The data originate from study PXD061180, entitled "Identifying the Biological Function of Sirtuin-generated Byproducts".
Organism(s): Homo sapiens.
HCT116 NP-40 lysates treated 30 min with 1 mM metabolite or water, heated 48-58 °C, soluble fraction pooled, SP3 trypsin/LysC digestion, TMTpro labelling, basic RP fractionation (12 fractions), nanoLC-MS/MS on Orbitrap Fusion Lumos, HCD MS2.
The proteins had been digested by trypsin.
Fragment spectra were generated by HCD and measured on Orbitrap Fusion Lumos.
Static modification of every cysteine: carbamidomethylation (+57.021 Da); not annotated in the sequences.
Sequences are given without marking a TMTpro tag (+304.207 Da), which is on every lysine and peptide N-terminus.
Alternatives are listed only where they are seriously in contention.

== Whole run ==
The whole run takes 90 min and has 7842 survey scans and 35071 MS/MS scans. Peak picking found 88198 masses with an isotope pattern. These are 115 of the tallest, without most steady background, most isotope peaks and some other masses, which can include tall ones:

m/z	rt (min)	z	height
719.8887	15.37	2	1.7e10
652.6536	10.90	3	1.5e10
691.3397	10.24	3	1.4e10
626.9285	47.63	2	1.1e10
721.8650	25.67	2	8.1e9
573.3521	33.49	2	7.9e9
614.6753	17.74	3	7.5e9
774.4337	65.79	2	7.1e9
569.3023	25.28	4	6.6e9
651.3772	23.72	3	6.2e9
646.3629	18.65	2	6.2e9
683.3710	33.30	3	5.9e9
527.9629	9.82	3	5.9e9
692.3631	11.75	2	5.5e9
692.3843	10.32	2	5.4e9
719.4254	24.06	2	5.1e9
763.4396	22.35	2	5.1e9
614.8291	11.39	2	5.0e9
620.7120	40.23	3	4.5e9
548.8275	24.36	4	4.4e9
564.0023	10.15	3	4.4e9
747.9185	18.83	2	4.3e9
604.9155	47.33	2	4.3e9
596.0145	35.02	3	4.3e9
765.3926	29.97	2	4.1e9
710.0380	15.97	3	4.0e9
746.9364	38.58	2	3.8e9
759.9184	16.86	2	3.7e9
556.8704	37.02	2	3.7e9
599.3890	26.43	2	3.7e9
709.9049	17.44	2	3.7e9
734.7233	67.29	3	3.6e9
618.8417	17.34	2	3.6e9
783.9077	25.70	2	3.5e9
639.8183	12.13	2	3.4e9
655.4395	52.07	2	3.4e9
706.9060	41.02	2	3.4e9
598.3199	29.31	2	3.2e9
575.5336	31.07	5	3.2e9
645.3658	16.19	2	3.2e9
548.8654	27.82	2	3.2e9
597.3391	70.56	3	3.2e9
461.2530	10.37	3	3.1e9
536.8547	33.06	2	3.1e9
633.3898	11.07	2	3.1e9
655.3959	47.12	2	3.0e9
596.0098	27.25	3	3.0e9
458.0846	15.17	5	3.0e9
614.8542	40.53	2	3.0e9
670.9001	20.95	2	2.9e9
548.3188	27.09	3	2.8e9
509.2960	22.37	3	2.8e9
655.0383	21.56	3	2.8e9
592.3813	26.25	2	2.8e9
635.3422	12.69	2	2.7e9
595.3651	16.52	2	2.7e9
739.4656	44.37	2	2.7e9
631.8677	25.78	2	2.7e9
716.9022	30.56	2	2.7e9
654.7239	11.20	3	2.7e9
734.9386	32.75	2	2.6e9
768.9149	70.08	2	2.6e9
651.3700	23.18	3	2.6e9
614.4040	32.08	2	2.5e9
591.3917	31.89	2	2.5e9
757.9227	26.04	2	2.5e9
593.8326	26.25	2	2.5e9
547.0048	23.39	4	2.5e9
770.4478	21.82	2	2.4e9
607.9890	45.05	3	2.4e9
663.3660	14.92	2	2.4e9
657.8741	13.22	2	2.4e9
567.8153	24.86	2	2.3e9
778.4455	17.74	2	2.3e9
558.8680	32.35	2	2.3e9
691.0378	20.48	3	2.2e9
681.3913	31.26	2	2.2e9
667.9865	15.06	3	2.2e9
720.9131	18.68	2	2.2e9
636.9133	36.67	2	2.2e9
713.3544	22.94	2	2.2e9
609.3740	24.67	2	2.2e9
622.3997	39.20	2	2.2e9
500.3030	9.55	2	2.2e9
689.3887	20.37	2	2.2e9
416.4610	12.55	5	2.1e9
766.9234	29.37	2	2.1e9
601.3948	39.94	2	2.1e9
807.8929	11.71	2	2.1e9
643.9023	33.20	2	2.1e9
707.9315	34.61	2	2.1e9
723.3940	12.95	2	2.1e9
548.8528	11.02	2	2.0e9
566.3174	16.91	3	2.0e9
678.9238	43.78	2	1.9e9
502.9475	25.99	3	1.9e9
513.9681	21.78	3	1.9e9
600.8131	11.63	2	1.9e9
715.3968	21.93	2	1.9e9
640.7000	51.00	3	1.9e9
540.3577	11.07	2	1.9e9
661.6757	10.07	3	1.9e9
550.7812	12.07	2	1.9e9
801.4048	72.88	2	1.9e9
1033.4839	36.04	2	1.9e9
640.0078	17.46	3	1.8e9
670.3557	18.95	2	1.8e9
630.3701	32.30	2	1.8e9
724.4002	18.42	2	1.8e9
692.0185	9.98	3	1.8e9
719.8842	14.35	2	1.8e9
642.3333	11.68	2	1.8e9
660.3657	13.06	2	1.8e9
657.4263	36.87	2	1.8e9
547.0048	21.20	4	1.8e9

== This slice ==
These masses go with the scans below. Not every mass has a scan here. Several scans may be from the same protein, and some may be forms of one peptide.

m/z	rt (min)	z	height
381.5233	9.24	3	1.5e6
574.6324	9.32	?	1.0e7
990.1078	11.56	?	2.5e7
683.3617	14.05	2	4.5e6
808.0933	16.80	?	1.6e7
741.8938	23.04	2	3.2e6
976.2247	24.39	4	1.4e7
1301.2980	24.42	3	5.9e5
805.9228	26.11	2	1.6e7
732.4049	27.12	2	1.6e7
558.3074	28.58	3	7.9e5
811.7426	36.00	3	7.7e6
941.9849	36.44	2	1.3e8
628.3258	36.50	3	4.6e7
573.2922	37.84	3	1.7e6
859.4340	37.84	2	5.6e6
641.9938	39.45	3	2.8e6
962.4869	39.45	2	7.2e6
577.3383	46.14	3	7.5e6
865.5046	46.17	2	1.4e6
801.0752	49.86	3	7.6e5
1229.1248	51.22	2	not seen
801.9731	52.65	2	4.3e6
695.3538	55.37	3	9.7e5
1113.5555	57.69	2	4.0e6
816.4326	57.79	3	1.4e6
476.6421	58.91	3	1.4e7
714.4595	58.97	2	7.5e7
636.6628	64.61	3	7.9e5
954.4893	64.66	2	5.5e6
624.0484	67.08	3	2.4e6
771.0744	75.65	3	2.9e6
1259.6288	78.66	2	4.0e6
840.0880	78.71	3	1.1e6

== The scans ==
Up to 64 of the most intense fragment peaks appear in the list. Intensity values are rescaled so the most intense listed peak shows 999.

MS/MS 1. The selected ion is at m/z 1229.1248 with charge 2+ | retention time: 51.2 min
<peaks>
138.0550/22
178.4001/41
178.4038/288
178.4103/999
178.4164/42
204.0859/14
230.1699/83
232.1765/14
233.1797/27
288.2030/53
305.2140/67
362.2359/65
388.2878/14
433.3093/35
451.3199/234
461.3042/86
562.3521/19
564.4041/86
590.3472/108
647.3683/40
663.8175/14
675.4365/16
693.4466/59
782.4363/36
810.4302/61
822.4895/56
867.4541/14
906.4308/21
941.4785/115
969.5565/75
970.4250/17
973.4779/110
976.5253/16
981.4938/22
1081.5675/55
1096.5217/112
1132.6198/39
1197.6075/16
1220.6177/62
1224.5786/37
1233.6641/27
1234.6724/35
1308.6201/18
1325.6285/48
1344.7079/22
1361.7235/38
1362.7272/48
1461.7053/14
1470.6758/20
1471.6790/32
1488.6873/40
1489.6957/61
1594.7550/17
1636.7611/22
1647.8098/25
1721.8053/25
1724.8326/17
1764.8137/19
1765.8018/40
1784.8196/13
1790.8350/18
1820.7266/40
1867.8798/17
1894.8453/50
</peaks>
Top candidate: GVEGYGNDQTYFEEIK, very high
Fragment ions:
  451.3199 y(1) +K
  564.4041 y(2) +I
  693.4466 y(3) +E
  822.4895 y(4) +E
  969.5565 y(5) +F
  1132.6198 y(6) +Y
  1233.6641 y(7) +T
  1361.7235 y(8) +Q
  1647.8098 y(11) +GND
  362.2359 b(1) +G
  461.3042 b(2) +V
  590.3472 b(3) +E
  647.3683 b(4) +G
  810.4302 b(5) +Y
  867.4541 b(6) +G
  981.4938 b(7) +N
  1096.5217 b(8) +D
  1224.5786 b(9) +Q
  1325.6285 b(10) +T
  1488.6873 b(11) +Y
  1764.8137 b(13) +FE
  675.4365 y(3)-H2O
  1344.7079 y(8)-NH3
  1470.6758 b(11)-H2O
  433.3093 a(2)
  562.3521 a(3)
  782.4363 a(5)
  1220.6177 prec-NH3²⁺
  305.2140 tag ion
  1234.6724 y(7) M+1
  1362.7272 y(8) M+1
  1471.6790 b(11)-H2O M+1
  1489.6957 b(11) M+1

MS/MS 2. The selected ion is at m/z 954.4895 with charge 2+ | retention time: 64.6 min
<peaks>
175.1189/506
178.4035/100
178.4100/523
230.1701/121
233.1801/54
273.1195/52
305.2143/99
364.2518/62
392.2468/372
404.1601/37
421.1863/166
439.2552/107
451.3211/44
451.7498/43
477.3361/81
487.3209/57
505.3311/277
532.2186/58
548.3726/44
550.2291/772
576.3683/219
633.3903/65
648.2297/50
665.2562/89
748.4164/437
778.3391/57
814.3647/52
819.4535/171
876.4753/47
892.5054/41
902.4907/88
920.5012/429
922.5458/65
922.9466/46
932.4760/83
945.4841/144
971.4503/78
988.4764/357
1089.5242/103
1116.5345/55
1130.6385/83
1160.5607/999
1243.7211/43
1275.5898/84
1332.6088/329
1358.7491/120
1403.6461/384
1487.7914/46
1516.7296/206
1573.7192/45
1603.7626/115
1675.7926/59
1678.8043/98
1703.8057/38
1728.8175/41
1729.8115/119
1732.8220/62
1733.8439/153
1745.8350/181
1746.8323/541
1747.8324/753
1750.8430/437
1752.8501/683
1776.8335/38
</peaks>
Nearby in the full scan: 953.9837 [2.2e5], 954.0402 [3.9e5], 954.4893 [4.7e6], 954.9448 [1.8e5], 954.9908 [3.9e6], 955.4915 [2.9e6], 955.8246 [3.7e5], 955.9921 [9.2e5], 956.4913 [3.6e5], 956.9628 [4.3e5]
Top candidate: SIAGDATPLLDEMDR, very high
Fragment ions:
  175.1189 y(1) +R
  421.1863 y(3) +MD
  550.2291 y(4) +E
  665.2562 y(5) +D
  778.3391 y(6) +L
  988.4764 y(8) +PL
  1089.5242 y(9) +T
  1160.5607 y(10) +A
  1275.5898 y(11) +D
  1332.6088 y(12) +G
  1403.6461 y(13) +A
  1516.7296 y(14) +I
  392.2468 b(1) +S
  505.3311 b(2) +I
  576.3683 b(3) +A
  633.3903 b(4) +G
  748.4164 b(5) +D
  819.4535 b(6) +A
  920.5012 b(7) +T
  1130.6385 b(9) +PL
  1243.7211 b(10) +L
  1358.7491 b(11) +D
  1487.7914 b(12) +E
  1733.8439 b(14) +MD
  273.1195 y(2)-NH3
  404.1601 y(3)-NH3
  532.2186 y(4)-H2O
  648.2297 y(5)-NH3
  971.4503 y(8)-NH3
  487.3209 b(2)-H2O
  902.4907 b(7)-H2O
  364.2518 a(1)
  477.3361 a(2)
  548.3726 a(3)
  892.5054 a(7)
  945.4841 prec-H2O²⁺
  439.2552 internal PLLD
  305.2143 tag ion

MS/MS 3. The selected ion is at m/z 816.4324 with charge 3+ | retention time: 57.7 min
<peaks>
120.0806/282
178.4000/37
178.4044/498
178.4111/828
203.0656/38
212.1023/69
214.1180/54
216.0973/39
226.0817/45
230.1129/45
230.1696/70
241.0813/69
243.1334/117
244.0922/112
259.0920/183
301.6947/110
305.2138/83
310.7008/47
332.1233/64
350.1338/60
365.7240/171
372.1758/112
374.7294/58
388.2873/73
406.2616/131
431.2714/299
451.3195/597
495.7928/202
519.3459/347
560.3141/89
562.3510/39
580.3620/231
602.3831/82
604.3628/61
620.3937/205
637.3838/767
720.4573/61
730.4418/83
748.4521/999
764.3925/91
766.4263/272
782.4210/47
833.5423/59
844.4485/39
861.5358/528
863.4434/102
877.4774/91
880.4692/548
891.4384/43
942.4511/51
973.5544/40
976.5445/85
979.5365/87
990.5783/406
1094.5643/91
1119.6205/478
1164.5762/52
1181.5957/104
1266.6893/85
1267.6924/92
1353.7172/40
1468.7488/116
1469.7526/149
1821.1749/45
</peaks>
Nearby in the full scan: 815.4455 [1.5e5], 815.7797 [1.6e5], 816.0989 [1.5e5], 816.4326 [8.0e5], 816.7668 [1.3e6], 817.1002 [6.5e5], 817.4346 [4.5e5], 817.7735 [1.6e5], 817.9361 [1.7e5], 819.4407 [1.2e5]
Top candidate: TITQIEEFSDVNEGEK, very high
Fragment ions:
  451.3195 y(1) +K
  580.3620 y(2) +E
  637.3838 y(3) +G
  766.4263 y(4) +E
  880.4692 y(5) +N
  979.5365 y(6) +V
  1094.5643 y(7) +D
  1181.5957 y(8) +S
  406.2616 b(1) +T
  519.3459 b(2) +I
  620.3937 b(3) +T
  748.4521 b(4) +Q
  861.5358 b(5) +I
  990.5783 b(6) +E
  1119.6205 b(7) +E
  1266.6893 b(8) +F
  1353.7172 b(9) +S
  1468.7488 b(10) +D
  562.3510 y(2)-H2O
  863.4434 y(5)-NH3
  1164.5762 y(8)-NH3
  602.3831 b(3)-H2O
  730.4418 b(4)-H2O
  973.5544 b(6)-NH3
  720.4573 a(4)
  833.5423 a(5)
  203.0656 internal SD
  212.1023 internal TQ-H2O
  214.1180 internal VN
  216.0973 internal NE-CO
  226.0817 internal NE-H2O
  230.1129 internal TQ
  241.0813 internal EE-H2O
  243.1334 internal IE
  244.0922 internal NE
  259.0920 internal EE
  332.1233 internal FSD-H2O
  350.1338 internal FSD
  372.1758 internal IEE
  120.0806 immonium F
  305.2138 tag ion
  1267.6924 b(8) M+1
  1469.7526 b(10) M+1

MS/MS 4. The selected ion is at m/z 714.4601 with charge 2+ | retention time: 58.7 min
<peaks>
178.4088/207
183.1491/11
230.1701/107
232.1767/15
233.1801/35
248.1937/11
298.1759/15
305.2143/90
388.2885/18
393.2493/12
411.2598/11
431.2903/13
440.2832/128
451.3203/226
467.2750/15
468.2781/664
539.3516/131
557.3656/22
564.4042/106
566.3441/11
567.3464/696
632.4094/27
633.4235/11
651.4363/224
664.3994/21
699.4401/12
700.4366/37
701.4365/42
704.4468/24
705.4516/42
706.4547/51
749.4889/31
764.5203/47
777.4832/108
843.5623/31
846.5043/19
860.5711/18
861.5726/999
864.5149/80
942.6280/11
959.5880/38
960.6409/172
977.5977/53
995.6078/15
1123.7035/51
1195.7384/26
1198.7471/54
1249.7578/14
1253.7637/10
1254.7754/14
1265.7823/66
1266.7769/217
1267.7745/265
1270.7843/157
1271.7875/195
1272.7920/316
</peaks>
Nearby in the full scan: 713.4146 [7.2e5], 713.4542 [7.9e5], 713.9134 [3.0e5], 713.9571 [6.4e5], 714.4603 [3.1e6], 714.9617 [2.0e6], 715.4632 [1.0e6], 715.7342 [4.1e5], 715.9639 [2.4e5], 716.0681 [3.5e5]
Top candidate: M[Oxidation]VLLSLK, high
Fragment ions:
  451.3203 y(1) +K
  564.4042 y(2) +L
  651.4363 y(3) +S
  764.5203 y(4) +L
  664.3994 b(3) +M[Oxidation]VL
  777.4832 b(4) +L
  864.5149 b(5) +S
  977.5977 b(6) +L
  633.4235 y(3)-H2O
  860.5711 y(5)-NH3
  846.5043 b(5)-H2O
  959.5880 b(6)-H2O
  749.4889 a(4)
  705.4516 prec-H2O²⁺
  305.2143 tag ion

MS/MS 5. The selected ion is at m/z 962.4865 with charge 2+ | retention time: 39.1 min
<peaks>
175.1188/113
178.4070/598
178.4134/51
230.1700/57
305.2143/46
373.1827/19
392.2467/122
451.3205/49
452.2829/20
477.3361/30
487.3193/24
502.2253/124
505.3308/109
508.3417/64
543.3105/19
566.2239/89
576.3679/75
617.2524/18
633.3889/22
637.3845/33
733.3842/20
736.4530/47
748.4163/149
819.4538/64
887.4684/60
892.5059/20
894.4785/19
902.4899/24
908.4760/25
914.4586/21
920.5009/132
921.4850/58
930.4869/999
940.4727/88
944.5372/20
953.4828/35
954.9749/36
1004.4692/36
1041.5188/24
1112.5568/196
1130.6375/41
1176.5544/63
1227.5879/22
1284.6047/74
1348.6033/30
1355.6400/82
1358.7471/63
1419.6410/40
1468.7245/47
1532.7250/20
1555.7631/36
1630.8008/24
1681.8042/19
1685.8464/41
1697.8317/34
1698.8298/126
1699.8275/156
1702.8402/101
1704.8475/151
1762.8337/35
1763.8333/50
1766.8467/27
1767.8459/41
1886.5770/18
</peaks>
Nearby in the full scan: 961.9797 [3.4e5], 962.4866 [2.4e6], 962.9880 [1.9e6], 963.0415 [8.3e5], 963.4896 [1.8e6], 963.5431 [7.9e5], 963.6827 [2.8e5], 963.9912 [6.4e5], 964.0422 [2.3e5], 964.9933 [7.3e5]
Against scan 2, this peptide measures about 15.99 Da heavier. The peaks in common include scan 2's b(3), b(4), b(5), b(6), b(7), b(9), b(11) and y(1). Moved by the same mass: scan 2's y(4) to 566.2239, y(8) to 1004.4692, y(10) to 1176.5544, y(12) to 1348.6033, y(13) to 1419.6410.
Top candidate: SIAGDATPLLDEM[Oxidation]DR, very high
Fragment ions:
  175.1188 y(1) +R
  566.2239 y(4) +EM[Oxidation]D
  1004.4692 y(8)
  1176.5544 y(10) +AT
  1348.6033 y(12) +GD
  1419.6410 y(13) +A
  1532.7250 y(14) +I
  392.2467 b(1) +S
  505.3308 b(2) +I
  576.3679 b(3) +A
  633.3889 b(4) +G
  748.4163 b(5) +D
  819.4538 b(6) +A
  920.5009 b(7) +T
  1130.6375 b(9) +PL
  1358.7471 b(11) +LD
  373.1827 y(3)-CH4SO
  502.2253 y(4)-CH4SO
  617.2524 y(5)-CH4SO
  940.4727 y(8)-CH4SO
  1041.5188 y(9)-CH4SO
  1112.5568 y(10)-CH4SO
  1227.5879 y(11)-CH4SO
  1284.6047 y(12)-CH4SO
  1355.6400 y(13)-CH4SO
  1468.7245 y(14)-CH4SO
  487.3193 b(2)-H2O
  902.4899 b(7)-H2O
  1685.8464 b(14)-CH4SO
  477.3361 a(2)
  892.5059 a(7)
  930.4869 prec-CH4SO²⁺
  953.4828 prec-H2O²⁺
  305.2143 tag ion

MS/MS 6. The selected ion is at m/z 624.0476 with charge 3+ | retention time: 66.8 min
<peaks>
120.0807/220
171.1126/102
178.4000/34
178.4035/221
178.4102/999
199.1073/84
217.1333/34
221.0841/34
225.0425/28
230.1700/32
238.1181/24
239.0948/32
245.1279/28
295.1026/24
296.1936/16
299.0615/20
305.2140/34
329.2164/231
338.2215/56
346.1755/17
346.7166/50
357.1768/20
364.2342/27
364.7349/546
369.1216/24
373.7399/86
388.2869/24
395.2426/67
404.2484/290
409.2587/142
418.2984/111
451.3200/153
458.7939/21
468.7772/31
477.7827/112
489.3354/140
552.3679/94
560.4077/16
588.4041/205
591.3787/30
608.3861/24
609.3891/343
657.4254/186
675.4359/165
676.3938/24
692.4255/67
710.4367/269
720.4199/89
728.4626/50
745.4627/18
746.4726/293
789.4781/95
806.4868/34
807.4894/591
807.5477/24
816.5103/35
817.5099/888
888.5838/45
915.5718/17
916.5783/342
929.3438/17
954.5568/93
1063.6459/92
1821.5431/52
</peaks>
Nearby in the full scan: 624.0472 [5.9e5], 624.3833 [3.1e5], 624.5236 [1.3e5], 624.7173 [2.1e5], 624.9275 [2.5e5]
Top candidate: IAVSAAVFPTGTK, very high
Fragment ions:
  451.3200 y(1) +K
  552.3679 y(2) +T
  609.3891 y(3) +G
  710.4367 y(4) +T
  807.4894 y(5) +P
  404.2484 y(5)²⁺
  954.5568 y(6) +F
  477.7827 y(6)²⁺
  418.2984 b(1) +I
  489.3354 b(2) +A
  588.4041 b(3) +V
  675.4359 b(4) +S
  746.4726 b(5) +A
  817.5099 b(6) +A
  916.5783 b(7) +V
  1063.6459 b(8) +F
  591.3787 y(3)-H2O
  296.1936 y(3)-H2O²⁺
  692.4255 y(4)-H2O
  346.7166 y(4)-H2O²⁺
  789.4781 y(5)-H2O
  395.2426 y(5)-H2O²⁺
  468.7772 y(6)-H2O²⁺
  657.4254 b(4)-H2O
  728.4626 b(5)-H2O
  560.4077 a(3)
  888.5838 a(7)
  171.1126 internal AV
  199.1073 internal PT
  217.1333 internal FP-CO
  245.1279 internal FP
  346.1755 internal FPT
  357.1768 internal PTGT
  120.0807 immonium F
  305.2140 tag ion

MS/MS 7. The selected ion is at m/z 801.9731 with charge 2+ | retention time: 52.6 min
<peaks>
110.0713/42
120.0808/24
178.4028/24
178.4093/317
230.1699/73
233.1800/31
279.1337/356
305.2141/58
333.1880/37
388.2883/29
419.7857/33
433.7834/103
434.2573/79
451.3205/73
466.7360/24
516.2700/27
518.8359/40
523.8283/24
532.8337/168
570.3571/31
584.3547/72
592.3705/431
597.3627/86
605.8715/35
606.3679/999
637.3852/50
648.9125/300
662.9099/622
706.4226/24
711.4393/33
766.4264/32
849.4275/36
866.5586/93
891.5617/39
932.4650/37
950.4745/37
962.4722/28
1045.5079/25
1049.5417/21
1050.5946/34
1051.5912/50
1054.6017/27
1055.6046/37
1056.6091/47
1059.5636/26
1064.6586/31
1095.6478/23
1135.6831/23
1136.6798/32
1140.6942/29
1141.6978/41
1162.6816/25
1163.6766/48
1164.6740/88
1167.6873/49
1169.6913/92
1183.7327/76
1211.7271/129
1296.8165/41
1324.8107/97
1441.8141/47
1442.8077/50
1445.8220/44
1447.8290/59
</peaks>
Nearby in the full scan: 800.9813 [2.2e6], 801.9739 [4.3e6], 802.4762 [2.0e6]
Top candidate: EKPTFIPY, high
Fragment ions:
  279.1337 y(2) +PY
  1169.6913 y(7)
  434.2573 b(1) +E
  866.5586 b(2) +K
  1064.6586 b(4) +PT
  532.8337 b(4)²⁺
  1211.7271 b(5) +F
  606.3679 b(5)²⁺
  1324.8107 b(6) +I
  662.9099 b(6)²⁺
  711.4393 b(7)²⁺ +P
  523.8283 b(4)-H2O²⁺
  597.3627 b(5)-H2O²⁺
  1183.7327 a(5)
  1296.8165 a(6)
  120.0808 immonium F
  305.2141 tag ion

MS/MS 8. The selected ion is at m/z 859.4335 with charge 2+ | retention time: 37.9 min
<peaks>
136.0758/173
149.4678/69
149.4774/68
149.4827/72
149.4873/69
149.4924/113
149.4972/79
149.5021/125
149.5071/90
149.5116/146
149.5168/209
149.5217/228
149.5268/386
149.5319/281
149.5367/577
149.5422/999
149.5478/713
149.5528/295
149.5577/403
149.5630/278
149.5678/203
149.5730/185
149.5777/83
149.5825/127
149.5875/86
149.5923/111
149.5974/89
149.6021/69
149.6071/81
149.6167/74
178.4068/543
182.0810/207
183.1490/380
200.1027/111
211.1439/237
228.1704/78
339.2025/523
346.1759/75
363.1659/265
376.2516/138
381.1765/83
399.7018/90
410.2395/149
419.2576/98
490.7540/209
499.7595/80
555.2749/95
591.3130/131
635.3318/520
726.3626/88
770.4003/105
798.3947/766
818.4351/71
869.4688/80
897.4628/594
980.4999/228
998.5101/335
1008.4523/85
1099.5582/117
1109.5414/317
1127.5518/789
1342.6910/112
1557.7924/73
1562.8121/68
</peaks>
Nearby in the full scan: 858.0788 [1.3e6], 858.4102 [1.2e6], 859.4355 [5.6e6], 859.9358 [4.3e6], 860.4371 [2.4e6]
Top candidate: NSEYVTEPIQAY, very high
Fragment ions:
  182.0810 y(1) +Y
  381.1765 y(3) +QA
  591.3130 y(5) +PI
  419.2576 b(1) +N
  635.3318 b(3) +SE
  798.3947 b(4) +Y
  897.4628 b(5) +V
  998.5101 b(6) +T
  1127.5518 b(7) +E
  363.1659 y(3)-H2O
  980.4999 b(6)-H2O
  1109.5414 b(7)-H2O
  770.4003 a(4)
  869.4688 a(5)
  1099.5582 a(7)
  339.2025 internal PIQ
  410.2395 internal PIQA
  136.0758 immonium Y

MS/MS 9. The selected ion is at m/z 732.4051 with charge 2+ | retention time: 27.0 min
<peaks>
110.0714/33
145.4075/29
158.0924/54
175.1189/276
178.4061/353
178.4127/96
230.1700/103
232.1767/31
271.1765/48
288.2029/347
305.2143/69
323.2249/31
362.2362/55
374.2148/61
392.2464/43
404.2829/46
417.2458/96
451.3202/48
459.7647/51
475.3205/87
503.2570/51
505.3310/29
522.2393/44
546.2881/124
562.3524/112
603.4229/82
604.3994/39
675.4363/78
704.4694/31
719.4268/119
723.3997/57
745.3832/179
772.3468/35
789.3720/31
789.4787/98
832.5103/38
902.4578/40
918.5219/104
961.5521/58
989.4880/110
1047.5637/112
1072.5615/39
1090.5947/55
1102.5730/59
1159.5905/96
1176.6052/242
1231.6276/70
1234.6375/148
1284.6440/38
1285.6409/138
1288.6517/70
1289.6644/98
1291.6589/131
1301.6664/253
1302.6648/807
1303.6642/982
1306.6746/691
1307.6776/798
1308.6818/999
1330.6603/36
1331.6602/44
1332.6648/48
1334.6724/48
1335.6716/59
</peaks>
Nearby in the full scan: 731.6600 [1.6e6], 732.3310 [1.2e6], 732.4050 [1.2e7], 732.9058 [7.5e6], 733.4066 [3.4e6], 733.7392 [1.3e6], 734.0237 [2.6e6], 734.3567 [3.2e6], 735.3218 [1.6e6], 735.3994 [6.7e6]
Top candidate: GLSLNEEEIR, very high
Fragment ions:
  175.1189 y(1) +R
  288.2029 y(2) +I
  417.2458 y(3) +E
  546.2881 y(4) +E
  789.3720 y(6) +NE
  902.4578 y(7) +L
  989.4880 y(8) +S
  1102.5730 y(9) +L
  362.2362 b(1) +G
  475.3205 b(2) +L
  562.3524 b(3) +S
  675.4363 b(4) +L
  789.4787 b(5) +N
  918.5219 b(6) +E
  1047.5637 b(7) +E
  1176.6052 b(8) +E
  158.0924 y(1)-NH3
  271.1765 y(2)-NH3
  772.3468 y(6)-NH3
  1159.5905 b(8)-NH3
  723.3997 prec-H2O²⁺
  305.2143 tag ion

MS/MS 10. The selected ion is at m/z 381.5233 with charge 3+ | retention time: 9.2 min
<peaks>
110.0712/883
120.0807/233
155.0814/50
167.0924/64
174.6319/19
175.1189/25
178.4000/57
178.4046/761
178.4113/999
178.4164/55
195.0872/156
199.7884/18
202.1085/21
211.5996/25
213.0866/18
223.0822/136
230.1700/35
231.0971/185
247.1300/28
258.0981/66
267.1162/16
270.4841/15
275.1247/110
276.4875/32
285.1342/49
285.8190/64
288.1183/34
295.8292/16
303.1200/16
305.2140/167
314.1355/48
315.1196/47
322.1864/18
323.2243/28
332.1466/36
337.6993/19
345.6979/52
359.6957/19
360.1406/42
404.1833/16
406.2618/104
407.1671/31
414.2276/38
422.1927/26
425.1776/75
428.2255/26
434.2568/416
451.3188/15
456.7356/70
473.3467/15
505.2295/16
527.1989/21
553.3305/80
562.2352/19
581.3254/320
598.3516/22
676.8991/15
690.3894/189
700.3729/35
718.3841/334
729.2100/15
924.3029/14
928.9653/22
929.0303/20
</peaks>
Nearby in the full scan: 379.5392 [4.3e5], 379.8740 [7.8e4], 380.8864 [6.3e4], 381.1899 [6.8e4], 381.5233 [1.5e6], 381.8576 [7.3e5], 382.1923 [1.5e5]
Top candidate: EFHHGPD, high
Fragment ions:
  231.0971 y(2) +PD
  288.1183 y(3) +G
  425.1776 y(4) +H
  562.2352 y(5) +H
  434.2568 b(1) +E
  581.3254 b(2) +F
  718.3841 b(3) +H
  359.6957 b(3)²⁺
  428.2255 b(4)²⁺ +H
  456.7356 b(5)²⁺ +G
  213.0866 y(2)-H2O
  407.1671 y(4)-H2O
  700.3729 b(3)-H2O
  406.2618 a(1)
  553.3305 a(2)
  690.3894 a(3)
  155.0814 internal GP
  167.0924 internal HG-CO
  195.0872 internal HG
  247.1300 internal HH-CO
  275.1247 internal HH
  285.1342 internal FH
  332.1466 internal HHG
  422.1927 internal FHH
  110.0712 immonium H
  120.0807 immonium F
  305.2140 tag ion

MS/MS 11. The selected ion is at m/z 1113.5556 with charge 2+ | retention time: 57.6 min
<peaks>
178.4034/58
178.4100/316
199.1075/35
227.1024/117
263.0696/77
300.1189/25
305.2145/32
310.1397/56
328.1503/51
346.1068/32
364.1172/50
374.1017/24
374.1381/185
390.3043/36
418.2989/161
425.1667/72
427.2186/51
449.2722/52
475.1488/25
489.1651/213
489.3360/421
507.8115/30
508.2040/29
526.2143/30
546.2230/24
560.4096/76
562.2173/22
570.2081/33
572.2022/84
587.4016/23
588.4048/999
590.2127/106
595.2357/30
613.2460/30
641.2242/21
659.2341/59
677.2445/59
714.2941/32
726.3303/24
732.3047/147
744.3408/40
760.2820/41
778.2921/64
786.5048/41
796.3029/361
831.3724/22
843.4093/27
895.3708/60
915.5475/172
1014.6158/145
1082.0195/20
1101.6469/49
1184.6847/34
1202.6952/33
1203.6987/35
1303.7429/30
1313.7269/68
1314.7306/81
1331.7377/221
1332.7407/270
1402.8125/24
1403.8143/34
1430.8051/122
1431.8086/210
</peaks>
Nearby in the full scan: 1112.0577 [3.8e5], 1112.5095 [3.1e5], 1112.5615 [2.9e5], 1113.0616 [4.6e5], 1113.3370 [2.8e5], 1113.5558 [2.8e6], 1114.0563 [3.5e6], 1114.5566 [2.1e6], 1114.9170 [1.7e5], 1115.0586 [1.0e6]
Top candidate: LAVPTEVSTEVPEM[Oxidation]DTST, very high
Fragment ions:
  570.2081 y(5)
  796.3029 y(7) +PE
  895.3708 y(8) +V
  418.2989 b(1) +L
  489.3360 b(2) +A
  588.4048 b(3) +V
  786.5048 b(5) +PT
  915.5475 b(6) +E
  1014.6158 b(7) +V
  1101.6469 b(8) +S
  1202.6952 b(9) +T
  1331.7377 b(10) +E
  1430.8051 b(11) +V
  732.3047 y(7)-CH4SO
  778.2921 y(7)-H2O
  831.3724 y(8)-CH4SO
  1184.6847 b(9)-H2O
  1313.7269 b(10)-H2O
  390.3043 a(1)
  560.4096 a(3)
  1303.7429 a(10)
  1402.8125 a(11)
  199.1075 internal PT
  227.1024 internal PE
  263.0696 internal M[Oxidation]D
  310.1397 internal PTE-H2O
  328.1503 internal PTE
  346.1068 internal M[Oxidation]DT-H2O
  364.1172 internal M[Oxidation]DT
  374.1381 internal PEM[Oxidation]
  427.2186 internal VPTE
  489.1651 internal PEM[Oxidation]D
  590.2127 internal PEM[Oxidation]DT
  677.2445 internal PEM[Oxidation]DTS
  305.2145 tag ion
  1203.6987 b(9) M+1
  1314.7306 b(10)-H2O M+1
  1332.7407 b(10) M+1
  1403.8143 a(11) M+1
  1431.8086 b(11) M+1

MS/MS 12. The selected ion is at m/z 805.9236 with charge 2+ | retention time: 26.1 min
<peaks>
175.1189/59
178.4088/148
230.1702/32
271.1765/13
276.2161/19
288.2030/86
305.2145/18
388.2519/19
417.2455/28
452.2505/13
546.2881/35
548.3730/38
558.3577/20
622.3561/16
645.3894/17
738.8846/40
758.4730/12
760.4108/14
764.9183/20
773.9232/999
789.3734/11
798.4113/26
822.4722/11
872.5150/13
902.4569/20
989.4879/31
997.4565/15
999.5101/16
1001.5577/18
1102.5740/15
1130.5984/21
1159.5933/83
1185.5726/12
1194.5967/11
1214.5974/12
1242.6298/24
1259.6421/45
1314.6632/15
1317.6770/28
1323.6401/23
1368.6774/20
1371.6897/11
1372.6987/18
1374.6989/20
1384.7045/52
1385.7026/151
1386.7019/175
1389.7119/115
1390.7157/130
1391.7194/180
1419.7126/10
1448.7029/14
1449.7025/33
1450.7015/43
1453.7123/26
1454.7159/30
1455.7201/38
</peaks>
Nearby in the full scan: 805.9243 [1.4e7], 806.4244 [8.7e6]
Relative to scan 9, this peptide measures about 147.04 Da heavier. Recurring here: that scan's y(1), y(2), y(3), y(4), y(6), y(7), y(8) and y(9). Shifted by that mass: scan 9's b(2) to 622.3561 (b(3) here), b(4) to 822.4722 (b(5) here), b(7) to 1194.5967 (b(8) here), b(8) to 1323.6401 (b(9) here).
Top candidate: M[Oxidation]GLSLNEEEIR, high
Fragment ions:
  175.1189 y(1) +R
  288.2030 y(2) +I
  417.2455 y(3) +E
  546.2881 y(4) +E
  789.3734 y(6) +NE
  902.4569 y(7) +L
  989.4879 y(8) +S
  1102.5740 y(9) +L
  1159.5933 y(10) +G
  452.2505 b(1) +M[Oxidation]
  622.3561 b(3) +GL
  822.4722 b(5) +SL
  1194.5967 b(8) +NEE
  1323.6401 b(9) +E
  271.1765 y(2)-NH3
  558.3577 b(3)-CH4SO
  645.3894 b(4)-CH4SO
  758.4730 b(5)-CH4SO
  872.5150 b(6)-CH4SO
  1001.5577 b(7)-CH4SO
  1130.5984 b(8)-CH4SO
  1259.6421 b(9)-CH4SO
  773.9232 prec-CH4SO²⁺
  305.2145 tag ion

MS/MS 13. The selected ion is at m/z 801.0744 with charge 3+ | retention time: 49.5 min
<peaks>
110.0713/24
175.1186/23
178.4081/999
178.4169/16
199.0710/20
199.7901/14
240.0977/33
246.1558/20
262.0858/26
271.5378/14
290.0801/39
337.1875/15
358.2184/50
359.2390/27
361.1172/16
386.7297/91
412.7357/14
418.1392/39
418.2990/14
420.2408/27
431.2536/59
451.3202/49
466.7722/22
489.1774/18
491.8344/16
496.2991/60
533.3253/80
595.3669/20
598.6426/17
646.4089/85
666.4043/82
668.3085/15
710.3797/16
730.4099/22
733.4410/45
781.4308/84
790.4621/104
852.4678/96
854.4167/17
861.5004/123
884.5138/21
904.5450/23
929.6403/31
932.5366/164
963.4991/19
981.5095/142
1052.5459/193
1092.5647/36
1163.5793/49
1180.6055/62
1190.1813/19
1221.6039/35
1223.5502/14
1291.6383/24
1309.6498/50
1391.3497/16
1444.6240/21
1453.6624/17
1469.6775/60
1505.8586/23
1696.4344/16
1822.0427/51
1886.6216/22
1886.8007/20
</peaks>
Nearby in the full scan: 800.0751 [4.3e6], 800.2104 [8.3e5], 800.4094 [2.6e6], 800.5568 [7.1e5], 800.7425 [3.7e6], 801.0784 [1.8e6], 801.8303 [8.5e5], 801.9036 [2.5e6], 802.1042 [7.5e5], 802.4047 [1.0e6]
Top candidate: DLLSGAACEQAEADAVHLAR, very high
Fragment ions:
  175.1186 y(1) +R
  246.1558 y(2) +A
  359.2390 y(3) +L
  496.2991 y(4) +H
  595.3669 y(5) +V
  666.4043 y(6) +A
  781.4308 y(7) +D
  852.4678 y(8) +A
  981.5095 y(9) +E
  1052.5459 y(10) +A
  1180.6055 y(11) +Q
  1309.6498 y(12) +E
  1469.6775 y(13) +C
  420.2408 b(1) +D
  533.3253 b(2) +L
  646.4089 b(3) +L
  733.4410 b(4) +S
  790.4621 b(5) +G
  861.5004 b(6) +A
  932.5366 b(7) +A
  1092.5647 b(8) +C
  1221.6039 b(9) +E
  963.4991 y(9)-H2O
  1163.5793 y(11)-NH3
  1291.6383 y(12)-H2O
  904.5450 a(7)
  262.0858 internal CE-CO
  290.0801 internal CE
  361.1172 internal ACE
  418.1392 internal CEQ
  489.1774 internal ACEQ
  110.0713 immonium H

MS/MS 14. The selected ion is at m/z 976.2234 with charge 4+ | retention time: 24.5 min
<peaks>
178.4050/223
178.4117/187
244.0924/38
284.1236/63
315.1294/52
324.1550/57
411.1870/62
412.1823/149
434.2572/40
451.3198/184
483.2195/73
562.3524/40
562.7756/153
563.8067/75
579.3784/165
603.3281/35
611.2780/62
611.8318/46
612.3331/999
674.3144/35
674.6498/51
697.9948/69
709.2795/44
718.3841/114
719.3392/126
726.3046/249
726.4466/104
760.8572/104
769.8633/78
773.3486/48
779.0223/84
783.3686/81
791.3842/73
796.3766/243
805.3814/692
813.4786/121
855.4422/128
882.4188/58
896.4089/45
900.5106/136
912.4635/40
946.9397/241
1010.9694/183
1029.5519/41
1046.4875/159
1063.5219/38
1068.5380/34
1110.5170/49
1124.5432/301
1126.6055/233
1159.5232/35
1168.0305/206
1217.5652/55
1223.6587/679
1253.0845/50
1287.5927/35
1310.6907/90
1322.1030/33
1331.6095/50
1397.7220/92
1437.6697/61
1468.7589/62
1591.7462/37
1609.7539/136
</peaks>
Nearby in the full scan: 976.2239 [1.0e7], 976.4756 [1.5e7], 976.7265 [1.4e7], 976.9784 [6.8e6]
Top candidate: EFHHGPDPTDTAPGEQAQDVASSPPESSFQK, very high
Fragment ions:
  451.3198 y(1) +K
  579.3784 y(2) +Q
  726.4466 y(3) +F
  813.4786 y(4) +S
  900.5106 y(5) +S
  1029.5519 y(6) +E
  1126.6055 y(7) +P
  563.8067 y(7)²⁺
  1223.6587 y(8) +P
  612.3331 y(8)²⁺
  1310.6907 y(9) +S
  1397.7220 y(10) +S
  1468.7589 y(11) +A
  434.2572 b(1) +E
  718.3841 b(3) +FH
  855.4422 b(4) +H
  912.4635 b(5) +G
  1124.5432 b(7) +PD
  562.7756 b(7)²⁺
  1437.6697 b(10) +PTD
  719.3392 b(10)²⁺
  769.8633 b(11)²⁺ +T
  1609.7539 b(12) +A
  805.3814 b(12)²⁺
  882.4188 b(14)²⁺ +PG
  946.9397 b(15)²⁺ +E
  1010.9694 b(16)²⁺ +Q
  674.3144 b(16)³⁺
  1046.4875 b(17)²⁺ +A
  697.9948 b(17)³⁺
  1110.5170 b(18)²⁺ +Q
  1168.0305 b(19)²⁺ +D
  779.0223 b(19)³⁺
  1217.5652 b(20)²⁺ +V
  1253.0845 b(21)²⁺ +A
  562.3524 y(2)-NH3
  603.3281 y(8)-H2O²⁺
  760.8572 b(11)-H2O²⁺
  1591.7462 b(12)-H2O
  796.3766 b(12)-H2O²⁺
  1159.5232 b(19)-NH3²⁺
  1287.5927 b(22)-H2O²⁺
  1331.6095 b(23)-NH3²⁺
  244.0924 internal QD
  284.1236 internal PGE
  315.1294 internal GEQ
  324.1550 internal PPE
  411.1870 internal PDPT
  412.1823 internal PGEQ
  483.2195 internal PGEQA
  611.2780 internal PGEQAQ
  674.6498 b(16)³⁺ M+1

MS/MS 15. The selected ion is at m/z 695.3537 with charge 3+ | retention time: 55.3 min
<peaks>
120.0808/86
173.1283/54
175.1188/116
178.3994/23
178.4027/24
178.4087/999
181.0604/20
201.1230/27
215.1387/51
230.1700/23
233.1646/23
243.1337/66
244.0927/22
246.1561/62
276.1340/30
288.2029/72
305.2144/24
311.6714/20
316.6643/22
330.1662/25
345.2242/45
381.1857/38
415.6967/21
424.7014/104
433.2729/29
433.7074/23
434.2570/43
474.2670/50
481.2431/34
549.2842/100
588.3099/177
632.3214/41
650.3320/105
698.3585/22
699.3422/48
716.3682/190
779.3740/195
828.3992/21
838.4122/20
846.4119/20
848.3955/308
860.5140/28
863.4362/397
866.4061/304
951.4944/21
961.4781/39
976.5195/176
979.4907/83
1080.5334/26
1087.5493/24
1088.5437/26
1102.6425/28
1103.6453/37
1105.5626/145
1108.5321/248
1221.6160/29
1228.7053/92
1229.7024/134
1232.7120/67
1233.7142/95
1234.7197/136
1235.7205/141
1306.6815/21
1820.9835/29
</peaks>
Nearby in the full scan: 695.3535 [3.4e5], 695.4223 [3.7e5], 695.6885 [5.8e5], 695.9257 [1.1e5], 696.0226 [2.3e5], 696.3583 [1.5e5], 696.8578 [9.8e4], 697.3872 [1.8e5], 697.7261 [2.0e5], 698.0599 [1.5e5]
Top candidate: EDTESLEIFQNEVAR, very high
Fragment ions:
  175.1188 y(1) +R
  246.1561 y(2) +A
  345.2242 y(3) +V
  474.2670 y(4) +E
  588.3099 y(5) +N
  716.3682 y(6) +Q
  863.4362 y(7) +F
  976.5195 y(8) +I
  1105.5626 y(9) +E
  434.2570 b(1) +E
  549.2842 b(2) +D
  650.3320 b(3) +T
  779.3740 b(4) +E
  866.4061 b(5) +S
  979.4907 b(6) +L
  1108.5321 b(7) +E
  1221.6160 b(8) +I
  698.3585 y(6)-H2O
  699.3422 y(6)-NH3
  846.4119 y(7)-NH3
  1087.5493 y(9)-H2O
  1088.5437 y(9)-NH3
  632.3214 b(3)-H2O
  848.3955 b(5)-H2O
  961.4781 b(6)-H2O
  838.4122 a(5)
  951.4944 a(6)
  1080.5334 a(7)
  173.1283 internal SL-CO
  201.1230 internal SL
  215.1387 internal LE-CO
  243.1337 internal LE
  244.0927 internal NE
  276.1340 internal FQ
  330.1662 internal ESL
  120.0808 immonium F
  305.2144 tag ion

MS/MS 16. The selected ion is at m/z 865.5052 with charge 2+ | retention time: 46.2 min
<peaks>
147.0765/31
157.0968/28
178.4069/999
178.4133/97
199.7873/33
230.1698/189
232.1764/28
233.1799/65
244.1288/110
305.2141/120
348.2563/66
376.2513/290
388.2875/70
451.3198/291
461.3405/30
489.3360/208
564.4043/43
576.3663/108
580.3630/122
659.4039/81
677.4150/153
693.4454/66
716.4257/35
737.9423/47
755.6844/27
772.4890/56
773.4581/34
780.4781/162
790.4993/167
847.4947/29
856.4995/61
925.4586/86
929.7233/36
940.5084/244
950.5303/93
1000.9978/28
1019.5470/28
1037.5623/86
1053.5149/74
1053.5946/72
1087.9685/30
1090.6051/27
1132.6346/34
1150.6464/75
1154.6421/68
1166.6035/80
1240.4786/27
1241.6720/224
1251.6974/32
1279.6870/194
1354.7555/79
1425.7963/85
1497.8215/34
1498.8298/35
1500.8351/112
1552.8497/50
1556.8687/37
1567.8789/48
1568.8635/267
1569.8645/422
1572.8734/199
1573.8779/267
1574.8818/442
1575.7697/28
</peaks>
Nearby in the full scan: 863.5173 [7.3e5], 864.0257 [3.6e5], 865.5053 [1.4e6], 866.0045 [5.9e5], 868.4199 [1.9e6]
Top candidate: AISTICSLEK, very high
Fragment ions:
  451.3198 y(1) +K
  580.3630 y(2) +E
  693.4454 y(3) +L
  780.4781 y(4) +S
  940.5084 y(5) +C
  1053.5946 y(6) +I
  1154.6421 y(7) +T
  1241.6720 y(8) +S
  1354.7555 y(9) +I
  376.2513 b(1) +A
  489.3360 b(2) +I
  576.3663 b(3) +S
  677.4150 b(4) +T
  790.4993 b(5) +I
  950.5303 b(6) +C
  1037.5623 b(7) +S
  1150.6464 b(8) +L
  1279.6870 b(9) +E
  659.4039 b(4)-H2O
  772.4890 b(5)-H2O
  1019.5470 b(7)-H2O
  1132.6346 b(8)-H2O
  348.2563 a(1)
  461.3405 a(2)
  1251.6974 a(9)
  856.4995 prec-H2O²⁺
  305.2141 tag ion

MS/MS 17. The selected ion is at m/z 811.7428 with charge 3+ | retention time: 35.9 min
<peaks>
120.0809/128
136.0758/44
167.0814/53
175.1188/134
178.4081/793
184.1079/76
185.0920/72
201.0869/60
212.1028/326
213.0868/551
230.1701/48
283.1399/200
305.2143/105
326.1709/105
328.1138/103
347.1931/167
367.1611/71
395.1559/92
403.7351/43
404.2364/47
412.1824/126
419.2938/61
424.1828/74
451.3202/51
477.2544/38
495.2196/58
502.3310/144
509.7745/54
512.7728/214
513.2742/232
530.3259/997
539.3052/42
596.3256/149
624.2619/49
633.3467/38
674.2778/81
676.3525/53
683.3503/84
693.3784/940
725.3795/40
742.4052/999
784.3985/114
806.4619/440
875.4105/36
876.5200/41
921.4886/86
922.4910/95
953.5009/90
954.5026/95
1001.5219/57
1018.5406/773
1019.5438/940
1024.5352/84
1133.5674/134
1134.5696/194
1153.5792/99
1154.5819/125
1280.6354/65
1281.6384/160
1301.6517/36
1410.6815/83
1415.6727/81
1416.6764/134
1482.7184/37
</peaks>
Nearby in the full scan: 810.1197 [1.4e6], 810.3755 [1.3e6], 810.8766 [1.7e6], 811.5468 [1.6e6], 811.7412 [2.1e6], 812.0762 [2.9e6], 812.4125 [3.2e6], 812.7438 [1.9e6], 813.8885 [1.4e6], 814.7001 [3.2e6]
Top candidate: PQPDPNAEFDPDLPGGGLHR, very high
Fragment ions:
  175.1188 y(1) +R
  539.3052 y(5)
  596.3256 y(6) +G
  693.3784 y(7) +P
  347.1931 y(7)²⁺
  806.4619 y(8) +L
  403.7351 y(8)²⁺
  921.4886 y(9) +D
  1018.5406 y(10) +P
  509.7745 y(10)²⁺
  1133.5674 y(11) +D
  1280.6354 y(12) +F
  530.3259 b(2) +PQ
  742.4052 b(4) +PD
  953.5009 b(6) +PN
  1024.5352 b(7) +A
  1153.5792 b(8) +E
  1415.6727 b(10) +FD
  676.3525 y(7)-NH3
  1001.5219 y(10)-NH3
  725.3795 b(4)-NH3
  502.3310 a(2)
  184.1079 internal PN-CO
  185.0920 internal PD-CO
  201.0869 internal AE
  212.1028 internal PN
  213.0868 internal PD
  283.1399 internal PNA
  326.1709 internal PDL
  328.1138 internal DPD
  412.1824 internal PNAE
  424.1828 internal PDPN
  495.2196 internal PDPNA
  624.2619 internal PDPNAE
  674.2778 internal PNAEFD
  120.0809 immonium F
  305.2143 tag ion
  922.4910 y(9) M+1
  954.5026 b(6) M+1
  1019.5438 y(10) M+1
  1154.5819 b(8) M+1
  1416.6764 b(10) M+1

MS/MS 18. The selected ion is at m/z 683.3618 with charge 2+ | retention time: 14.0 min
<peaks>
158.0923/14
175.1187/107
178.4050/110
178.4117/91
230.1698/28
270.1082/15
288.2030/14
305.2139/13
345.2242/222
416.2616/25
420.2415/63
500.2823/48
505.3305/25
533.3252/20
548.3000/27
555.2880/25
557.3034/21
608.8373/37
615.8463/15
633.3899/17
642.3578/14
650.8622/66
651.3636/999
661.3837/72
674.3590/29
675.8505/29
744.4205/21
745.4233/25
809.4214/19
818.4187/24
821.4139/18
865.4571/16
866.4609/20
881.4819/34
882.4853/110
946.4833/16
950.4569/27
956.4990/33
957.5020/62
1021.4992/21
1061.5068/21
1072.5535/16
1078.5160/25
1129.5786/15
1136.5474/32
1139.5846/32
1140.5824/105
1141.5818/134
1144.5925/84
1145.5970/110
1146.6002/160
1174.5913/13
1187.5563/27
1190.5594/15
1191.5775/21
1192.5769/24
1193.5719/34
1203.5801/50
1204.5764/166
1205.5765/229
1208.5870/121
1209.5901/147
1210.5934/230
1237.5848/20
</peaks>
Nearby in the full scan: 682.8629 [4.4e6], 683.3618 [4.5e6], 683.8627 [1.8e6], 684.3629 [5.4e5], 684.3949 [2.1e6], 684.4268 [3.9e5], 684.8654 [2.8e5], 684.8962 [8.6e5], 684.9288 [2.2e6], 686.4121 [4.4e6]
Top candidate: GGEICEQLR, high
Fragment ions:
  175.1187 y(1) +R
  288.2030 y(2) +L
  416.2616 y(3) +Q
  818.4187 y(6) +ICE
  548.3000 b(3) +GGE
  661.3837 b(4) +I
  821.4139 b(5) +C
  950.4569 b(6) +E
  1078.5160 b(7) +Q
  158.0923 y(1)-NH3
  633.3899 a(4)
  674.3590 prec-H2O²⁺
  305.2139 tag ion

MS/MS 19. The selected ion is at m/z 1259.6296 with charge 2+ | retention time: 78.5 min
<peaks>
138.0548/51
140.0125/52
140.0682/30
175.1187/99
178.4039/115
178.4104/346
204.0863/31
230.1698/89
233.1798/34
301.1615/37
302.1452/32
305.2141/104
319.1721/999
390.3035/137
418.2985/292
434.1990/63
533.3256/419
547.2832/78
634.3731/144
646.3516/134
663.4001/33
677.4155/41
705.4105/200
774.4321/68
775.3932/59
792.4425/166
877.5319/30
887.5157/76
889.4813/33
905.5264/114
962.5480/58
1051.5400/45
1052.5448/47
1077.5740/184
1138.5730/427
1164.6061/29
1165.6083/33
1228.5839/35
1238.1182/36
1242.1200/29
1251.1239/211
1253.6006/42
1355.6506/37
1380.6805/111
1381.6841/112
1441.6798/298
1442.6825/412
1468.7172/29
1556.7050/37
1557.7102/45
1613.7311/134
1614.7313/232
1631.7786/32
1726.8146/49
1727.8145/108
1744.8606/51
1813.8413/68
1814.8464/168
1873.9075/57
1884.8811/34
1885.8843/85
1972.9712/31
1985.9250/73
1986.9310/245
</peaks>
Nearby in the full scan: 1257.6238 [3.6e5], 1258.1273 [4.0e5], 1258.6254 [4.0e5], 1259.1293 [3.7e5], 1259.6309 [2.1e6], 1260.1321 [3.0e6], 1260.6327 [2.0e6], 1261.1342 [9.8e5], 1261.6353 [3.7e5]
Top candidate: IDTASLGDSTDSYIEVLDGSR, very high
Fragment ions:
  175.1187 y(1) +R
  319.1721 y(3) +GS
  434.1990 y(4) +D
  547.2832 y(5) +L
  646.3516 y(6) +V
  775.3932 y(7) +E
  1051.5400 y(9) +YI
  1138.5730 y(10) +S
  1253.6006 y(11) +D
  1441.6798 y(13) +ST
  1556.7050 y(14) +D
  1613.7311 y(15) +G
  1726.8146 y(16) +L
  1813.8413 y(17) +S
  1884.8811 y(18) +A
  1985.9250 y(19) +T
  418.2985 b(1) +I
  533.3256 b(2) +D
  634.3731 b(3) +T
  705.4105 b(4) +A
  792.4425 b(5) +S
  905.5264 b(6) +L
  962.5480 b(7) +G
  1077.5740 b(8) +D
  1164.6061 b(9) +S
  1380.6805 b(11) +TD
  301.1615 y(3)-H2O
  302.1452 y(3)-NH3
  774.4321 b(5)-H2O
  887.5157 b(6)-H2O
  390.3035 a(1)
  677.4155 a(4)
  877.5319 a(6)
  1251.1239 prec-NH3²⁺
  305.2141 tag ion
  1052.5448 y(9) M+1
  1165.6083 b(9) M+1
  1381.6841 b(11) M+1
  1442.6825 y(13) M+1
  1557.7102 y(14) M+1
  1614.7313 y(15) M+1

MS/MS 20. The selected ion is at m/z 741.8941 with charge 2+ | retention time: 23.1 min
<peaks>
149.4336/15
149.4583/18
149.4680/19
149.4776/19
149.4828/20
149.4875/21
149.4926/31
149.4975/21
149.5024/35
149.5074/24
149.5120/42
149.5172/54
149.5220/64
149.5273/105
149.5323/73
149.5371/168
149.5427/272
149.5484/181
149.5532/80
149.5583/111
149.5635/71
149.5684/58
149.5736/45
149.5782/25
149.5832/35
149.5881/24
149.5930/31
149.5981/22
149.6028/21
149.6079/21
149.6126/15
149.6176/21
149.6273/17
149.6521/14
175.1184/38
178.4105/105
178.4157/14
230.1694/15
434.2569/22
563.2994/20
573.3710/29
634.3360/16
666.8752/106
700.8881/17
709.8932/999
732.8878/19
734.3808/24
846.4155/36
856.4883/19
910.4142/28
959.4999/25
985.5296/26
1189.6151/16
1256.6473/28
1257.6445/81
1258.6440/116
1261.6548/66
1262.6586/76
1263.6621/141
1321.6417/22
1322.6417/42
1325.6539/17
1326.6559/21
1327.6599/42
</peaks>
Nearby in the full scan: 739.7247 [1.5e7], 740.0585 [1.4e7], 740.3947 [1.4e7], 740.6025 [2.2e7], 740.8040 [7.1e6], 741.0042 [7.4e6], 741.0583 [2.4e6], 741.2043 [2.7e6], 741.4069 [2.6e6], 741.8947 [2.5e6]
Top candidate: EEAM[Oxidation]EILTAR, high
Fragment ions:
  175.1184 y(1) +R
  573.3710 y(5)
  434.2569 b(1) +E
  563.2994 b(2) +E
  634.3360 b(3) +A
  910.4142 b(5) +M[Oxidation]E
  856.4883 y(8)-CH4SO
  985.5296 y(9)-CH4SO
  846.4155 b(5)-CH4SO
  959.4999 b(6)-CH4SO
  709.8932 prec-CH4SO²⁺
  732.8878 prec-H2O²⁺

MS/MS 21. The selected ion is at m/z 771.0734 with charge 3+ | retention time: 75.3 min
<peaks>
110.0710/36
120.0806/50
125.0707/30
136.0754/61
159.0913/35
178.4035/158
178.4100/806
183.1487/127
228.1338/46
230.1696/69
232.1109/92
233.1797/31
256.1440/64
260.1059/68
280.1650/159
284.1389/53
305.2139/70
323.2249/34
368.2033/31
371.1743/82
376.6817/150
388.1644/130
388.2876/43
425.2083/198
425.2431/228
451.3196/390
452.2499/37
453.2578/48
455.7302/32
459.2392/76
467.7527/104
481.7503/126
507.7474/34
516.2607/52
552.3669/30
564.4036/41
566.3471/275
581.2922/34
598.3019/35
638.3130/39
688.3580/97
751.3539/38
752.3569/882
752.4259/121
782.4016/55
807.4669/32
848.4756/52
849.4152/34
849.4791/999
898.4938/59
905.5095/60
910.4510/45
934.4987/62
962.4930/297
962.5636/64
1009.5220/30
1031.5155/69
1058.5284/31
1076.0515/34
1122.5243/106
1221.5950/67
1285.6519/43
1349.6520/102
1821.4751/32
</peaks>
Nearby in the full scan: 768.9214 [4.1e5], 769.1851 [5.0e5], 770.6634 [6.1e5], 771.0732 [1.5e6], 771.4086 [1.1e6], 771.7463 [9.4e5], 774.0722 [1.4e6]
Top candidate: M[Oxidation]EGNPICVQIPWDK, very high
Fragment ions:
  451.3196 y(1) +K
  566.3471 y(2) +D
  752.4259 y(3) +W
  849.4791 y(4) +P
  425.2431 y(4)²⁺
  962.5636 y(5) +I
  452.2499 b(1) +M[Oxidation]
  581.2922 b(2) +E
  638.3130 b(3) +G
  752.3569 b(4) +N
  849.4152 b(5) +P
  962.4930 b(6) +I
  1122.5243 b(7) +C
  1221.5950 b(8) +V
  1349.6520 b(9) +Q
  368.2033 y(3)-NH3²⁺
  688.3580 b(4)-CH4SO
  898.4938 b(6)-CH4SO
  1058.5284 b(7)-CH4SO
  1285.6519 b(9)-CH4SO
  934.4987 a(6)
  228.1338 internal VQ
  232.1109 internal CV-CO
  256.1440 internal PW-CO
  260.1059 internal CV
  284.1389 internal PW
  371.1743 internal PIC
  388.1644 internal CVQ
  598.3019 internal PICVQ
  159.0913 immonium W
  305.2139 tag ion

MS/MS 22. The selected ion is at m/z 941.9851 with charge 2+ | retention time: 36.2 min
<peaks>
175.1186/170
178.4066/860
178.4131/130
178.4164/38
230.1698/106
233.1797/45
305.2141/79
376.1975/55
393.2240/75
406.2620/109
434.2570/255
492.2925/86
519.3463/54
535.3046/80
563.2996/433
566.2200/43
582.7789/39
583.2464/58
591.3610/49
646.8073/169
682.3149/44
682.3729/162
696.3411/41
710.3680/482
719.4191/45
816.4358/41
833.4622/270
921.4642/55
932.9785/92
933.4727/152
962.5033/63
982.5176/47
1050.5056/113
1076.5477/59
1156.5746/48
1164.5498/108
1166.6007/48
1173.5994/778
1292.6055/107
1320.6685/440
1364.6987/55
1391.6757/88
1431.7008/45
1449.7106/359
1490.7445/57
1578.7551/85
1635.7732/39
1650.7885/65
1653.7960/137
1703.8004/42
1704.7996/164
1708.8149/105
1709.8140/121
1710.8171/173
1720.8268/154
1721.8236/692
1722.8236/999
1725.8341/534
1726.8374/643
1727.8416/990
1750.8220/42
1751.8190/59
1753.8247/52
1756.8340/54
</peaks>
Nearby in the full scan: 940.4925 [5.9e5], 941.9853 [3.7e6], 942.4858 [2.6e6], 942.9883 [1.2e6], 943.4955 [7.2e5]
Top candidate: EEFPNENQVVFAR, very high
Fragment ions:
  175.1186 y(1) +R
  393.2240 y(3) +FA
  492.2925 y(4) +V
  591.3610 y(5) +V
  719.4191 y(6) +Q
  833.4622 y(7) +N
  962.5033 y(8) +E
  1076.5477 y(9) +N
  1173.5994 y(10) +P
  1320.6685 y(11) +F
  1449.7106 y(12) +E
  434.2570 b(1) +E
  563.2996 b(2) +E
  710.3680 b(3) +F
  921.4642 b(5) +PN
  1050.5056 b(6) +E
  1164.5498 b(7) +N
  1292.6055 b(8) +Q
  1391.6757 b(9) +V
  1490.7445 b(10) +V
  376.1975 y(3)-NH3
  816.4358 y(7)-NH3
  1156.5746 y(10)-NH3
  1431.7008 y(12)-H2O
  406.2620 a(1)
  535.3046 a(2)
  682.3729 a(3)
  932.9785 prec-H2O²⁺
  933.4727 prec-NH3²⁺
  583.2464 internal PNENQ
  682.3149 internal PNENQV
  305.2141 tag ion

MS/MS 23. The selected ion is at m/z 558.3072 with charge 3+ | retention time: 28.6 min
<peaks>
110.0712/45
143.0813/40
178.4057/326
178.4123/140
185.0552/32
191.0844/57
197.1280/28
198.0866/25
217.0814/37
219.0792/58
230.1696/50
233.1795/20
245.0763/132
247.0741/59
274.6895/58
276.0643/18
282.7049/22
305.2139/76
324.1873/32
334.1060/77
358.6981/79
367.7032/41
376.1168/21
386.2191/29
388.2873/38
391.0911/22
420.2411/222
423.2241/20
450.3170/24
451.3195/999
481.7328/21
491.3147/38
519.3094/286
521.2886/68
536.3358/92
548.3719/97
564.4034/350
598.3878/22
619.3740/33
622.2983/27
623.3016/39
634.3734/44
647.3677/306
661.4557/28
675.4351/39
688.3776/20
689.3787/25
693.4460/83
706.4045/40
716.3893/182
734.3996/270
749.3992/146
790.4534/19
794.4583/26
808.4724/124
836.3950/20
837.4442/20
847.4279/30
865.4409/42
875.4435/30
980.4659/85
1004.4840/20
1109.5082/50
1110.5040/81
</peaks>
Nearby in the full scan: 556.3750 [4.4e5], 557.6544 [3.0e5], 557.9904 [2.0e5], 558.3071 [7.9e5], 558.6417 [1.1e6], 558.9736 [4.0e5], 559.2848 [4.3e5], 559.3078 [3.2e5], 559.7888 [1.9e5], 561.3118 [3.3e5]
Top candidate: DVQSMDELK, very high
Fragment ions:
  451.3195 y(1) +K
  564.4034 y(2) +L
  282.7049 y(2)²⁺
  693.4460 y(3) +E
  808.4724 y(4) +D
  420.2411 b(1) +D
  519.3094 b(2) +V
  647.3677 b(3) +Q
  734.3996 b(4) +S
  865.4409 b(5) +M
  980.4659 b(6) +D
  1109.5082 b(7) +E
  675.4351 y(3)-H2O
  716.3893 b(4)-H2O
  847.4279 b(5)-H2O
  491.3147 a(2)
  619.3740 a(3)
  706.4045 a(4)
  837.4442 a(5)
  191.0844 internal SM-CO
  217.0814 internal DE-CO
  219.0792 internal SM
  245.0763 internal DE
  247.0741 internal MD
  334.1060 internal SMD
  376.1168 internal MDE
  305.2139 tag ion

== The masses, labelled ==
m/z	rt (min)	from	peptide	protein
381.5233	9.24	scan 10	EFHHGPD	ERP44
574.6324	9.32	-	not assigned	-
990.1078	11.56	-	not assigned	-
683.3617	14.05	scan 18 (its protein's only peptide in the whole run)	GGEICEQLR	VARS2 (rests on one peptide)
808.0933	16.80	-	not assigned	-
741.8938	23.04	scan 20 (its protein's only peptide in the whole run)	EEAM[Oxidation]EILTAR	SPATS2L (rests on one peptide)
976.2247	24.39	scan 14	EFHHGPDPTDTAPGEQAQDVASSPPESSFQK	ERP44
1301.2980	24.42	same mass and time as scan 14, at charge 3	EFHHGPDPTDTAPGEQAQDVASSPPESSFQK	ERP44
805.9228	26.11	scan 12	M[Oxidation]GLSLNEEEIR	SDCBP
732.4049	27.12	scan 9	GLSLNEEEIR	SDCBP
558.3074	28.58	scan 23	DVQSMDELK	SUPT6H
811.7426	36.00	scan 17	PQPDPNAEFDPDLPGGGLHR	ZNF593
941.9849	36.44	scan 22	EEFPNENQVVFAR	ERP44
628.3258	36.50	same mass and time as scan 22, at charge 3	EEFPNENQVVFAR	ERP44
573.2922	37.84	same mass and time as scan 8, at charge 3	NSEYVTEPIQAY	XPNPEP1
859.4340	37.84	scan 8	NSEYVTEPIQAY	XPNPEP1
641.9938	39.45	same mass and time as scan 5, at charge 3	SIAGDATPLLDEM[Oxidation]DR	SUPT6H
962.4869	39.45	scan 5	SIAGDATPLLDEM[Oxidation]DR	SUPT6H
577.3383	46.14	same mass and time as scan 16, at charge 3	AISTICSLEK	ANAPC7
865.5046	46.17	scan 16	AISTICSLEK	ANAPC7
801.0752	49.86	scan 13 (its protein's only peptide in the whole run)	DLLSGAACEQAEADAVHLAR	RAB36 (rests on one peptide)
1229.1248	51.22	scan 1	GVEGYGNDQTYFEEIK	SUPT6H
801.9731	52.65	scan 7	EKPTFIPY	SUPT6H
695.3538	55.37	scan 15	EDTESLEIFQNEVAR	ERP44
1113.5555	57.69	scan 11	LAVPTEVSTEVPEM[Oxidation]DTST	ZNF593
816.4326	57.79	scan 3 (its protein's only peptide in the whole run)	TITQIEEFSDVNEGEK	SUZ12 (rests on one peptide)
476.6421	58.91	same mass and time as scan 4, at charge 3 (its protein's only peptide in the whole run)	M[Oxidation]VLLSLK	FAM135B (rests on one peptide)
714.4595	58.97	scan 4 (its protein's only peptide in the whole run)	M[Oxidation]VLLSLK	FAM135B (rests on one peptide)
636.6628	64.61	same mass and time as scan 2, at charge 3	SIAGDATPLLDEMDR	SUPT6H
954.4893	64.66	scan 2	SIAGDATPLLDEMDR	SUPT6H
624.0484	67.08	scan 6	IAVSAAVFPTGTK	XPNPEP1
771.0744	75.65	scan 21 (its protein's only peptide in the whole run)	M[Oxidation]EGNPICVQIPWDK	CRY1 (rests on one peptide)
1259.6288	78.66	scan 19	IDTASLGDSTDSYIEVLDGSR	SUPT6H
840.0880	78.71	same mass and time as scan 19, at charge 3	IDTASLGDSTDSYIEVLDGSR	SUPT6H

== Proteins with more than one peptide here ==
- Scans 1, 2, 5, 7, 19 and 23: 5 peptides of Transcription elongation factor SPT6 (SUPT6H, Q7KZ85). These scans cover residues 453-461, 675-690, 1037-1057, 1453-1460 and 1712-1726 of its 1726 residues.
- Scans 6 and 8: 2 peptides of Xaa-Pro aminopeptidase 1 (XPNPEP1, Q9NQW7). These scans cover residues 19-30 and 452-464 of its 623 residues.
- Scans 9 and 12: 2 peptides of Syntenin-1 (SDCBP, O00560). These scans cover residues 57-67 of its 298 residues.
- Scans 10, 14, 15 and 22: 4 peptides of Endoplasmic reticulum resident protein 44 (ERP44, Q9BS26). These scans cover residues 77-89, 271-285 and 359-389 of its 406 residues.
- Scans 11 and 17: 2 peptides of Zinc finger protein 593 (ZNF593, O00488). These scans cover residues 43-62 and 117-134 of its 134 residues.